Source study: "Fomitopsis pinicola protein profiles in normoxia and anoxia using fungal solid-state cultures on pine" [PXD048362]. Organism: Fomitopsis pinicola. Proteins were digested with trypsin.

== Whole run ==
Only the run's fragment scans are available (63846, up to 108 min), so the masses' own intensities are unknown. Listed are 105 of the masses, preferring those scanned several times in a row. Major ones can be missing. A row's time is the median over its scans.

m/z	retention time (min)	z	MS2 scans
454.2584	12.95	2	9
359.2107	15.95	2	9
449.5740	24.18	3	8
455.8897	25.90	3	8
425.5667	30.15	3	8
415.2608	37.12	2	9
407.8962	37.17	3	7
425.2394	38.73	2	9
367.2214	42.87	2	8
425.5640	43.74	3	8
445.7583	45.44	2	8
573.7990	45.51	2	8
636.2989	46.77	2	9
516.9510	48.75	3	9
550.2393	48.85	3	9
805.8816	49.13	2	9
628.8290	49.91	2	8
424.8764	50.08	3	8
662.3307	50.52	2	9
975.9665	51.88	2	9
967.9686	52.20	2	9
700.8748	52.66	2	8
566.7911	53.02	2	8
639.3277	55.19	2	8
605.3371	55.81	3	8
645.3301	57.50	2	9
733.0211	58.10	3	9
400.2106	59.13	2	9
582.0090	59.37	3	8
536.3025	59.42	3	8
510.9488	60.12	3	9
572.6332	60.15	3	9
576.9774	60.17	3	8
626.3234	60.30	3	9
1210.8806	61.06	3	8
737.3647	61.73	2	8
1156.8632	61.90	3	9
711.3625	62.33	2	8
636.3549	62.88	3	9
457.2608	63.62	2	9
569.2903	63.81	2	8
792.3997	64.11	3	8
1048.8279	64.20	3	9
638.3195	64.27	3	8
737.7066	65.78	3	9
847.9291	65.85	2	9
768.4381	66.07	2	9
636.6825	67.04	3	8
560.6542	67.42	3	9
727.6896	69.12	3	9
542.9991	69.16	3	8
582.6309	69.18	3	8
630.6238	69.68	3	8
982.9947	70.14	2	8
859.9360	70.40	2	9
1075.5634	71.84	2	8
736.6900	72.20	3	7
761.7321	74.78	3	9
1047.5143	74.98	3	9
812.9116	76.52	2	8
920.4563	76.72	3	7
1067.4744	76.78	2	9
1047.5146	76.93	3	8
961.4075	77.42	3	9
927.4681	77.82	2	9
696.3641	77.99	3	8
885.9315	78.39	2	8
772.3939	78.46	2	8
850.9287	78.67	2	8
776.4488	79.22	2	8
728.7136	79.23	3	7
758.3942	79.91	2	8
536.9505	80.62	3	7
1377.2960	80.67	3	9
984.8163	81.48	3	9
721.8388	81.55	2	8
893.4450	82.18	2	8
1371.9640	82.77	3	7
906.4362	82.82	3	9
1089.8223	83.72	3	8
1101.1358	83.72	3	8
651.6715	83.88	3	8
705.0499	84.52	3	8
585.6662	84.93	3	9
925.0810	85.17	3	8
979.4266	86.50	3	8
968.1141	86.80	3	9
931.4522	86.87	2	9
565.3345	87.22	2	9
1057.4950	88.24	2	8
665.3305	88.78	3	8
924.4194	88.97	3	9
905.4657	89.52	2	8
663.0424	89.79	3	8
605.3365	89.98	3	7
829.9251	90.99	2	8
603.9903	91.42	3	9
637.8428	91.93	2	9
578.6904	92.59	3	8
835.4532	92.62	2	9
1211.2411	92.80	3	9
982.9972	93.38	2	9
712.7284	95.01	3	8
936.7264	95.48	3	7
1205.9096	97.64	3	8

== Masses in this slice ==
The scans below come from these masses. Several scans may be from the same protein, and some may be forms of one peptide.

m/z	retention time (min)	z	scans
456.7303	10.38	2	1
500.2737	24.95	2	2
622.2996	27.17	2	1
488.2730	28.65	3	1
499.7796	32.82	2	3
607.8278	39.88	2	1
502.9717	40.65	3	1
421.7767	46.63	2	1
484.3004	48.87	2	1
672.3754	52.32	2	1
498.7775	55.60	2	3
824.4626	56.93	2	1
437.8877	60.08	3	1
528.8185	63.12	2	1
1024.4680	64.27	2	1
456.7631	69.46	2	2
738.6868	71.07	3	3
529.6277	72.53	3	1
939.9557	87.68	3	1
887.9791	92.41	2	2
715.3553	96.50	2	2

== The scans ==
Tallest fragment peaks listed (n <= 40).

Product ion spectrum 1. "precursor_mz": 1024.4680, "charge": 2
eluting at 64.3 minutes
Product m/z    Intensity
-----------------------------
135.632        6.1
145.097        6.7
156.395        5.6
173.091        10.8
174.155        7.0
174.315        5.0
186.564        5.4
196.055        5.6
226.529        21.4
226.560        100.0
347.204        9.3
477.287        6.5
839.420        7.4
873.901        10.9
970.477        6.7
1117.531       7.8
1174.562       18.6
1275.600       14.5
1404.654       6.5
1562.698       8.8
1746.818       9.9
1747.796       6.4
Suggested sequence: TAEPSGTETGFMTEYVATR
P(correct): 0.99
Protein: Mitogen-activated protein kinase (FOMPIDRAFT_1166875, S8F5X1, Fomitopsis schrenkii)
Peak labels: y3 at 347.20; y7 at 839.42; y8 at 970.48; y9 at 1117.53; y10 at 1174.56; y11 at 1275.60; y12 at 1404.65; y14 at 1562.70; y16 at 1746.82; y16^2 at 873.90; b2 at 173.09; a2 at 145.10

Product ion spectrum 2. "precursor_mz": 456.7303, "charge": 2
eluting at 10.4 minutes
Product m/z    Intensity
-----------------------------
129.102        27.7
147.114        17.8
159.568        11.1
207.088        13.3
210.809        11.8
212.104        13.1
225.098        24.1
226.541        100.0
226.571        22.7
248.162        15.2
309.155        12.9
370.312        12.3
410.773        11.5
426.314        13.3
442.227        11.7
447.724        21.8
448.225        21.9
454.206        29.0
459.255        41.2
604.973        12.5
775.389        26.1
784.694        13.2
Suggested sequence: HSTQPNTK
P(correct): 0.99
Protein: 5'-Nucleotidase C-terminal domain-containing protein (FOMPIDRAFT_1044341, S8ESG0, Fomitopsis schrenkii)
Peak labels: y1 at 147.11; y2 at 248.16; y4 at 459.26; y7 at 775.39; b2 at 225.10; b4 at 454.21; y1-18 at 129.10; y4-17 at 442.23; b2-18 at 207.09; parent-18^2 at 447.72; parent-17^2 at 448.23; int PN at 212.10

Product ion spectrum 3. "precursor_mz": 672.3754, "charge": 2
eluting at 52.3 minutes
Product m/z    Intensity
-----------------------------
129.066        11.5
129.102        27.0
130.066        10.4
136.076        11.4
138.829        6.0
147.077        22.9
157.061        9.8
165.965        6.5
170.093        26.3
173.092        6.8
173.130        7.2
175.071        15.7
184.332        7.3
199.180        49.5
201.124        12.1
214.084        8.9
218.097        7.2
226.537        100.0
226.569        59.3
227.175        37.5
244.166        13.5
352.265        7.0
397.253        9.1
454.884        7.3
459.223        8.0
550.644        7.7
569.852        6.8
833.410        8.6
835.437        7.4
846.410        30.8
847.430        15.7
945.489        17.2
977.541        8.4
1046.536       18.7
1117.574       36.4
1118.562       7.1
Suggested sequence: LLATVGESLDTPK
P(correct): 0.90
Protein: MI domain-containing protein (FOMPIDRAFT_1146531, S8E5P2, Fomitopsis schrenkii)
Peak labels: y2 at 244.17; y9 at 945.49; y10 at 1046.54; y11 at 1117.57; b2 at 227.18; y1-18 at 129.10; a2 at 199.18

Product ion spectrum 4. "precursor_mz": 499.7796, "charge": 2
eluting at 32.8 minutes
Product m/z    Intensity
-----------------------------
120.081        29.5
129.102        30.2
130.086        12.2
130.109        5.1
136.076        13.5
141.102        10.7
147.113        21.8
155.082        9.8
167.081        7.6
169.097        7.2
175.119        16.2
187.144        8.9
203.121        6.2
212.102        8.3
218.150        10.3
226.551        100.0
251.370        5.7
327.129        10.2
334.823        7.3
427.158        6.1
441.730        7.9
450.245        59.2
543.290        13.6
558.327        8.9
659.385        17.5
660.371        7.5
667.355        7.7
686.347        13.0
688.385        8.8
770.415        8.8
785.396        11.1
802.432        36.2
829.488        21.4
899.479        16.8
Suggested sequence: VPNDIELAK
P(correct): 0.95
Protein: 5'-Nucleotidase C-terminal domain-containing protein (FOMPIDRAFT_1044341, S8ESG0, Fomitopsis schrenkii)
Peak labels: y1 at 147.11; y2 at 218.15; y6 at 688.39; y7 at 802.43; y8 at 899.48; y8^2 at 450.25; y1-18 at 129.10; y1-17 at 130.09; y7-17 at 785.40; y8-17^2 at 441.73; int PND at 327.13

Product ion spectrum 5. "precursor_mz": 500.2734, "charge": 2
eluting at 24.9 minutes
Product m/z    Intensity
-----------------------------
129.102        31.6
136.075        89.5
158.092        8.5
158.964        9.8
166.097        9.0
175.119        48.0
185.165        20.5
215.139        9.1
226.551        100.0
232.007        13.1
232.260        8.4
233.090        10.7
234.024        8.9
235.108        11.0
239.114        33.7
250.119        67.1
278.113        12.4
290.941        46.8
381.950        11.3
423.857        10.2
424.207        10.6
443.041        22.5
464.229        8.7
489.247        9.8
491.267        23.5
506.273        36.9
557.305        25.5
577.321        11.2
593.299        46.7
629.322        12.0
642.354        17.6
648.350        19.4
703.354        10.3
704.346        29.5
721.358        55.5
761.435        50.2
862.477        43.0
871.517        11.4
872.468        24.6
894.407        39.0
Suggested sequence: HTLALAMSR
P(correct): 0.99
Protein: Proteasome subunit beta (FOMPIDRAFT_1022687, S8EE17, Fomitopsis schrenkii)
Peak labels: y1 at 175.12; y4 at 464.23; y6 at 648.35; y7 at 761.44; y8 at 862.48; b2 at 239.11; y1-17 at 158.09; parent-18^2 at 491.27

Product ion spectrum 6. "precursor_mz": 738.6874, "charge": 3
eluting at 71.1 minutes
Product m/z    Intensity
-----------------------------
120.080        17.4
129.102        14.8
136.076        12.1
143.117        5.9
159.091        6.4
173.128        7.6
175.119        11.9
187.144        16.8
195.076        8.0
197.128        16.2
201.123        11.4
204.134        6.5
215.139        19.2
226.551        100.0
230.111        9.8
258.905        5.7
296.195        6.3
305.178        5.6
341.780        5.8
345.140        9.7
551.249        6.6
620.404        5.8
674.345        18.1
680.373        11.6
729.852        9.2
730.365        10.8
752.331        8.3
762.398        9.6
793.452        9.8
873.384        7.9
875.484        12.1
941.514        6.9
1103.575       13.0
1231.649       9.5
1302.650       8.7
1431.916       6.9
Suggested sequence: TQDLSDDHAQYFIYQTLR
P(correct): 0.90
Protein: Mitogen-activated protein kinase (FOMPIDRAFT_1166875, S8F5X1, Fomitopsis schrenkii)
Peak labels: y1 at 175.12; y5 at 680.37; y6 at 793.45; y8 at 1103.58; y9 at 1231.65; b2 at 230.11; b3 at 345.14; imm. F at 120.08; imm. Y at 136.08

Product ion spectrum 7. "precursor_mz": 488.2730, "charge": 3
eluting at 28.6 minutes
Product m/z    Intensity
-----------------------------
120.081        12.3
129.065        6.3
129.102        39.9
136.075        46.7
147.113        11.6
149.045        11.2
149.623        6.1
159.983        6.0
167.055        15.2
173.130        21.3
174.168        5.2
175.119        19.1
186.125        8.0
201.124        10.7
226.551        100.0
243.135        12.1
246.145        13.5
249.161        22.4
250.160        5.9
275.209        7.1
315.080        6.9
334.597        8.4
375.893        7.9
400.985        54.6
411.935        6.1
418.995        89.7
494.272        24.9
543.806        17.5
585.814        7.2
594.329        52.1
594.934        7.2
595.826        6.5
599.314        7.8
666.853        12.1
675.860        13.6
Suggested sequence: no confident match

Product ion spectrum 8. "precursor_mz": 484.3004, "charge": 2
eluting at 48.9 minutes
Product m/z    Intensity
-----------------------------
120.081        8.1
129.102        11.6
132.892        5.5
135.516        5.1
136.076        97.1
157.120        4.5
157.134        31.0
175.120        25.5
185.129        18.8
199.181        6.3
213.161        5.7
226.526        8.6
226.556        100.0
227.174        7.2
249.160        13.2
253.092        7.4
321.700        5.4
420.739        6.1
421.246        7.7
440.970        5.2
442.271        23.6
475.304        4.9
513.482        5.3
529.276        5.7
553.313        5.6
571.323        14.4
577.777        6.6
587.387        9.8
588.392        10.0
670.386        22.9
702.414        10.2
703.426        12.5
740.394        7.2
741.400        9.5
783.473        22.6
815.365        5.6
Suggested sequence: AILVEPGLR
P(correct): 0.99
Protein: glutathione transferase (FOMPIDRAFT_1031707, S8DY45, Fomitopsis schrenkii)
Peak labels: y1 at 175.12; y4 at 442.27; y5 at 571.32; y6 at 670.39; y7 at 783.47; b2 at 185.13; y5-18 at 553.31; a2 at 157.13; parent-18^2 at 475.30

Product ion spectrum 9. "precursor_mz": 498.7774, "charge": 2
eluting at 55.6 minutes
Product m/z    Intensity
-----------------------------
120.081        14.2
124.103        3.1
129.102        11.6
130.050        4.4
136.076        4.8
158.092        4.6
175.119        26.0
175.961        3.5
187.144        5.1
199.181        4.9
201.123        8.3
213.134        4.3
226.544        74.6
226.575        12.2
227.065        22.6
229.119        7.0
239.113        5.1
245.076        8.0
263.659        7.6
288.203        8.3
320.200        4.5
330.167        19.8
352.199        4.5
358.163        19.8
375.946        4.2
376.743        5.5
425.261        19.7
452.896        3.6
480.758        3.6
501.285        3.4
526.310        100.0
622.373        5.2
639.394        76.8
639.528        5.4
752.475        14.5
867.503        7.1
Suggested sequence: [Acetyl]-SSLPGPQLR
P(correct): 0.90
Protein: Acetyl-CoA synthetase-like protein (FOMPIDRAFT_1155443, S8G5Z0, Fomitopsis schrenkii)
Peak labels: y1 at 175.12; y2 at 288.20; y8 at 867.50; b1 at 130.05; b3 at 330.17; y1-17 at 158.09

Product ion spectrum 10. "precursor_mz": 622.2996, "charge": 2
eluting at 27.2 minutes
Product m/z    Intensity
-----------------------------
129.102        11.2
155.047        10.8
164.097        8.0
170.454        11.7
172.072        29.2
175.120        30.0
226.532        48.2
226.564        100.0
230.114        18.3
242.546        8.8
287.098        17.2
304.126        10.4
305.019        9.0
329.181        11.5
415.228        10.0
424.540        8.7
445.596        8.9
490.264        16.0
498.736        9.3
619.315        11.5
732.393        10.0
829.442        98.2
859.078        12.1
Suggested sequence: GNDQPLETVDR
P(correct): 0.99
Protein: peptidylprolyl isomerase (FOMPIDRAFT_1045363, S8EJK1, Fomitopsis schrenkii)
Peak labels: y1 at 175.12; y4 at 490.26; y5 at 619.32; y6 at 732.39; y7 at 829.44; y7^2 at 415.23; b2 at 172.07; b3 at 287.10; b2-17 at 155.05

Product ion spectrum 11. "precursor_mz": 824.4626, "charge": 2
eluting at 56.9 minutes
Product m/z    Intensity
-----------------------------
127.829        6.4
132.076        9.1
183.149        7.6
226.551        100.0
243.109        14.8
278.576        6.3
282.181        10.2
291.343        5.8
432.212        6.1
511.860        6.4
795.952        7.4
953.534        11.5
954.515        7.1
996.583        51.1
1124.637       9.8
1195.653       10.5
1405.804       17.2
Suggested sequence: NQPIAQPLPSALATAR
P(correct): 0.60
Also possible: something unlisted - 0.40
Protein: MI domain-containing protein (FOMPIDRAFT_1146531, S8E5P2, Fomitopsis schrenkii), if the peptide is right
Peak labels: y10 at 996.58; y11 at 1124.64; y14 at 1405.80; b2 at 243.11; int PIA at 282.18

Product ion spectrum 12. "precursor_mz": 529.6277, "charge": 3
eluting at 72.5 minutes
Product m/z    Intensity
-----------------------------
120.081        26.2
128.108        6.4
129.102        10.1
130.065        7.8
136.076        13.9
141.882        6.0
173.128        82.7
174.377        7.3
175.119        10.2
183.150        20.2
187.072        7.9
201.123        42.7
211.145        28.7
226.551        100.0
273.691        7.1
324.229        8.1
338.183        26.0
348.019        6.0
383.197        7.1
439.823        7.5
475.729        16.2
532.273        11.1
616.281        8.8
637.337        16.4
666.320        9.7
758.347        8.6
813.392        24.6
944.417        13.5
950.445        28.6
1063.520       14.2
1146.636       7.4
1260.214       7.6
Suggested sequence: TVLPIIHFNDVYR
P(correct): 0.99
Protein: 5'-Nucleotidase C-terminal domain-containing protein (FOMPIDRAFT_1044341, S8ESG0, Fomitopsis schrenkii)
Peak labels: y1 at 175.12; y2 at 338.18; y5 at 666.32; y6 at 813.39; y7 at 950.45; y7^2 at 475.73; y8 at 1063.52; y8^2 at 532.27; y10^2 at 637.34; b2 at 201.12; a2 at 173.13; int LP-28 at 183.15; int LP at 211.15; int LPI at 324.23; imm. F at 120.08; imm. Y at 136.08

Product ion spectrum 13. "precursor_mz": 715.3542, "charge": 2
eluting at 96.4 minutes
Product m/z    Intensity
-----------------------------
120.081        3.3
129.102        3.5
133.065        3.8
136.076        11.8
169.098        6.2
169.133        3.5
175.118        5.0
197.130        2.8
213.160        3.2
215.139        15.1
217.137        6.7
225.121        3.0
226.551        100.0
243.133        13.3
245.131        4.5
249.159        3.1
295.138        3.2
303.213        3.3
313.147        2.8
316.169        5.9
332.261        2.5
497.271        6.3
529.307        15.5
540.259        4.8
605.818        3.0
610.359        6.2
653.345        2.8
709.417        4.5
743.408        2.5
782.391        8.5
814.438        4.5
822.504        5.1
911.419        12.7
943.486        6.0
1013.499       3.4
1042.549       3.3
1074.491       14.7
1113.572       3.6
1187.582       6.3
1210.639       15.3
Suggested sequence: ELLYEEIMSFR
P(correct): 0.99
Protein: Mitogen-activated protein kinase (FOMPIDRAFT_1166875, S8F5X1, Fomitopsis schrenkii)
Peak labels: y1 at 175.12; y4 at 540.26; y5 at 653.35; y6 at 782.39; y7 at 911.42; y8 at 1074.49; y9 at 1187.58; b2 at 243.13; b2-18 at 225.12; a2 at 215.14; imm. F at 120.08; imm. Y at 136.08

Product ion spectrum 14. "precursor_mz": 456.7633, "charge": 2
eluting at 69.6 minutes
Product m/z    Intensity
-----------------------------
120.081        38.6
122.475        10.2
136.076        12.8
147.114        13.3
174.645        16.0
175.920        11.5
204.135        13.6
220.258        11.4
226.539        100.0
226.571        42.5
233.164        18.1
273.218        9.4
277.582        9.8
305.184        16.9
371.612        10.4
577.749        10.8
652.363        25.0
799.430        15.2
Suggested sequence: IFSFLTGK
P(correct): 0.99
Protein: peptidylprolyl isomerase (FOMPIDRAFT_1045363, S8EJK1, Fomitopsis schrenkii)
Peak labels: y1 at 147.11; y2 at 204.14; y3 at 305.18; y6 at 652.36; y7 at 799.43; a2 at 233.16; imm. F at 120.08

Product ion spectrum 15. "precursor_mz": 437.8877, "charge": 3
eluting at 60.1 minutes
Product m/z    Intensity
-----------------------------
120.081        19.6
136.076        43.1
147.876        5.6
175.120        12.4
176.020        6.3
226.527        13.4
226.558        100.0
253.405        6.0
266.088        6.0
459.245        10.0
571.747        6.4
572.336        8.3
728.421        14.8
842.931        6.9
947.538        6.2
Suggested sequence: SGYFEGVIFHR
P(correct): 0.90
Protein: peptidylprolyl isomerase (FOMPIDRAFT_1045363, S8EJK1, Fomitopsis schrenkii)
Peak labels: y1 at 175.12; y3 at 459.25; y4 at 572.34; y6 at 728.42; imm. F at 120.08; imm. Y at 136.08

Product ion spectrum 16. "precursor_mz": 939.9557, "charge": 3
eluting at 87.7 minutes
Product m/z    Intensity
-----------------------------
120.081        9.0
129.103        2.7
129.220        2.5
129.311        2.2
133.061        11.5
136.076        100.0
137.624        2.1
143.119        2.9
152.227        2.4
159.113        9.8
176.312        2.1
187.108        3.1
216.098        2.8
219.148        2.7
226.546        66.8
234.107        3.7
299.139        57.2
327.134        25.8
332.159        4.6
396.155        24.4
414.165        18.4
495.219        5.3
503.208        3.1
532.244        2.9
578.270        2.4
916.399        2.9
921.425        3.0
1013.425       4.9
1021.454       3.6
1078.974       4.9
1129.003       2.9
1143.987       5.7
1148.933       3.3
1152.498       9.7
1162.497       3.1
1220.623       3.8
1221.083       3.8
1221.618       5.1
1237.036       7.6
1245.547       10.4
Suggested sequence: unassigned

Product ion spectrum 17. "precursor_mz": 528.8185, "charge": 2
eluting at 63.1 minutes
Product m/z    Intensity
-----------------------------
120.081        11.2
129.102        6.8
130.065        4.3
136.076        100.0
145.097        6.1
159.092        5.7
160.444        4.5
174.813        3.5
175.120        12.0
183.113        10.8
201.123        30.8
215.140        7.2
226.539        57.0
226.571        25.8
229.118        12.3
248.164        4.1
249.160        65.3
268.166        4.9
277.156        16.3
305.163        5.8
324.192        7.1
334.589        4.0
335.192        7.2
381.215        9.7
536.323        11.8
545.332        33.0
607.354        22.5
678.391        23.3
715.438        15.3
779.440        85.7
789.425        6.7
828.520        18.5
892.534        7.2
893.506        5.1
Suggested sequence: EVLGLPLSTK
P(correct): 0.99
Protein: Proteasome subunit beta (FOMPIDRAFT_1022687, S8EE17, Fomitopsis schrenkii)
Peak labels: y2 at 248.16; y3 at 335.19; y5 at 545.33; y7 at 715.44; y8 at 828.52; b2 at 229.12; y1-18 at 129.10; b3-18 at 324.19; b4-18 at 381.22; a2 at 201.12; int GLP at 268.17
Further peaks fit a co-eluting peptide: YLTAATIFR/2 at m/z 528.30, with y1 at 175.12; b2 at 277.16; y4 at 536.32; y5 at 607.35; y6 at 678.39; y7 at 779.44

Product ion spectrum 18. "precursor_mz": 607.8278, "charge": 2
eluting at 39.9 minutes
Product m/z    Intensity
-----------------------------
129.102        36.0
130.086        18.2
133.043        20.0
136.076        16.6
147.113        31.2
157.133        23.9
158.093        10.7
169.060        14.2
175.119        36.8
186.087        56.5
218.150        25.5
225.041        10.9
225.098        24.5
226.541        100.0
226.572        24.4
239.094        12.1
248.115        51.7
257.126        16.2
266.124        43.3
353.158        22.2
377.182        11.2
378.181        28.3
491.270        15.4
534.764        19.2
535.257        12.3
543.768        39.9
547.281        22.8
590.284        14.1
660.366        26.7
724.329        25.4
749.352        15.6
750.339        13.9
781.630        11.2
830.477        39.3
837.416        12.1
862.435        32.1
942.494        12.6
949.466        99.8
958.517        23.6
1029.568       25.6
Suggested sequence: GQAQGLLAVSDR
P(correct): 0.99
Protein: peptidylprolyl isomerase (FOMPIDRAFT_1045363, S8EJK1, Fomitopsis schrenkii)
Peak labels: y1 at 175.12; y3 at 377.18; y5 at 547.28; y6 at 660.37; y8 at 830.48; y9 at 958.52; y10 at 1029.57; b2 at 186.09; b3 at 257.13; b2-17 at 169.06; a2 at 158.09

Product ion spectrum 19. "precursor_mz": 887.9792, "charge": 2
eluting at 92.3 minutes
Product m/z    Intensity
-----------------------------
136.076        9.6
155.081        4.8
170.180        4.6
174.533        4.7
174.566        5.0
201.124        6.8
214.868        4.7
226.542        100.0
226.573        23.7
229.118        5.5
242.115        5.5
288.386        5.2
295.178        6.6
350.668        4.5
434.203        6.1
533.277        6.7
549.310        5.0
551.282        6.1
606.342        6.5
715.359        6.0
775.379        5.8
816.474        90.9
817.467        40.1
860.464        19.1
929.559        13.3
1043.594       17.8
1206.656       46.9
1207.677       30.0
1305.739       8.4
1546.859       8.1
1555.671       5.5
Suggested sequence: EVGPSVYNIPLGGGLFR
P(correct): 0.99
Protein: Proteasome subunit beta (FOMPIDRAFT_1022687, S8EE17, Fomitopsis schrenkii)
Peak labels: y5 at 549.31; y6 at 606.34; y8 at 816.47; y9 at 929.56; y10 at 1043.59; y11 at 1206.66; y12 at 1305.74; y15 at 1546.86; b2 at 229.12; b6-18 at 551.28; a2 at 201.12; int GP at 155.08; int GPS at 242.12; imm. Y at 136.08

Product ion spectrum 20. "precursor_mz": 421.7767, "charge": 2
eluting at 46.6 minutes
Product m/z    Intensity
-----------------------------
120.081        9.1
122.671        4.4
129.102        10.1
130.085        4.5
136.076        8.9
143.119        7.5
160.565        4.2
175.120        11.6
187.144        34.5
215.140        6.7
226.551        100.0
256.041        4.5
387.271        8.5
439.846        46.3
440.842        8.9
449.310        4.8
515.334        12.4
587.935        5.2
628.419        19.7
Suggested sequence: TLIQVIR
P(correct): 0.98
Protein: MI domain-containing protein (FOMPIDRAFT_1146531, S8E5P2, Fomitopsis schrenkii)
Peak labels: y1 at 175.12; y3 at 387.27; y4 at 515.33; y5 at 628.42; b2 at 215.14; a2 at 187.14

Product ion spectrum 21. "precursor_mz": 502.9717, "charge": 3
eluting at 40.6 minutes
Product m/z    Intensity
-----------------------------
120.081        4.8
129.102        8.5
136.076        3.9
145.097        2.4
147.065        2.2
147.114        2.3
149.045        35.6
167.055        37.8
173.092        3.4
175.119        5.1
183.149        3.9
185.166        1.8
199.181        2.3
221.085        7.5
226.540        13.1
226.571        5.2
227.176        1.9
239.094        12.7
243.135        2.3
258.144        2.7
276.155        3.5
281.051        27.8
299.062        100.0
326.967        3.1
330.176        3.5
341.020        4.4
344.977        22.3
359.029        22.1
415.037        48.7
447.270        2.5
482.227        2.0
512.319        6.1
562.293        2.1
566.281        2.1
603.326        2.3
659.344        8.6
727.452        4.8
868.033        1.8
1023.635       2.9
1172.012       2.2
Suggested sequence: unidentified

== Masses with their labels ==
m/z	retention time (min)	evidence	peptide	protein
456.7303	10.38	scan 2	HSTQPNTK	5'-Nucleotidase C-terminal domain-containing protein (S8ESG0)
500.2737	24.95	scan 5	HTLALAMSR	Proteasome subunit beta (S8EE17)
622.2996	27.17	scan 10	GNDQPLETVDR	peptidylprolyl isomerase (S8EJK1)
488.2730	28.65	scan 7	unknown	-
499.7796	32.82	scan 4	VPNDIELAK	5'-Nucleotidase C-terminal domain-containing protein (S8ESG0)
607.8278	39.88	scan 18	GQAQGLLAVSDR	peptidylprolyl isomerase (S8EJK1)
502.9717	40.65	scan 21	unknown	-
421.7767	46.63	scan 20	TLIQVIR	MI domain-containing protein (S8E5P2)
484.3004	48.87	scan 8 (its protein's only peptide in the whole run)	AILVEPGLR	glutathione transferase (S8DY45) (rests on one peptide)
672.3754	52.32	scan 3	LLATVGESLDTPK	MI domain-containing protein (S8E5P2)
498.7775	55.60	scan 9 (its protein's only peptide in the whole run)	[Acetyl]-SSLPGPQLR	Acetyl-CoA synthetase-like protein (S8G5Z0) (rests on one peptide)
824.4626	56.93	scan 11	NQPIAQPLPSALATAR (uncertain)	MI domain-containing protein (S8E5P2), if the peptide is right
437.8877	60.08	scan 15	SGYFEGVIFHR	peptidylprolyl isomerase (S8EJK1)
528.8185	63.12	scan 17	EVLGLPLSTK	Proteasome subunit beta (S8EE17)
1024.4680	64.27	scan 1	TAEPSGTETGFMTEYVATR	Mitogen-activated protein kinase (S8F5X1)
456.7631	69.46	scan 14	IFSFLTGK	peptidylprolyl isomerase (S8EJK1)
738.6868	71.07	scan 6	TQDLSDDHAQYFIYQTLR	Mitogen-activated protein kinase (S8F5X1)
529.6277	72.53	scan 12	TVLPIIHFNDVYR	5'-Nucleotidase C-terminal domain-containing protein (S8ESG0)
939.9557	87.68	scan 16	unknown	-
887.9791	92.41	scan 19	EVGPSVYNIPLGGGLFR	Proteasome subunit beta (S8EE17)
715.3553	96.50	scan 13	ELLYEEIMSFR	Mitogen-activated protein kinase (S8F5X1)

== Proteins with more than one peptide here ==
- Scans 1, 6 and 13: 3 peptides of Mitogen-activated protein kinase (FOMPIDRAFT_1166875, S8F5X1, Fomitopsis schrenkii). These scans cover residues 135-152, 193-211 and 369-379 of its 384 residues.
- Scans 2, 4 and 12: 3 peptides of 5'-Nucleotidase C-terminal domain-containing protein (FOMPIDRAFT_1044341, S8ESG0, Fomitopsis schrenkii). These scans cover residues 2-14, 201-209 and 309-316 of its 728 residues.
- Scans 3 and 20: 2 peptides of MI domain-containing protein (FOMPIDRAFT_1146531, S8E5P2, Fomitopsis schrenkii). These scans cover residues 926-932 and 1093-1105 of its 1474 residues. Scan 11 may belong here too.
- Scans 5, 17 and 19: 3 peptides of Proteasome subunit beta (FOMPIDRAFT_1022687, S8EE17, Fomitopsis schrenkii). These scans cover residues 123-139, 175-183 and 219-228 of its 241 residues.
- Scans 10, 14, 15 and 18: 4 peptides of peptidylprolyl isomerase (FOMPIDRAFT_1045363, S8EJK1, Fomitopsis schrenkii). These scans cover residues 190-201, 213-223, 311-318 and 540-550 of its 660 residues.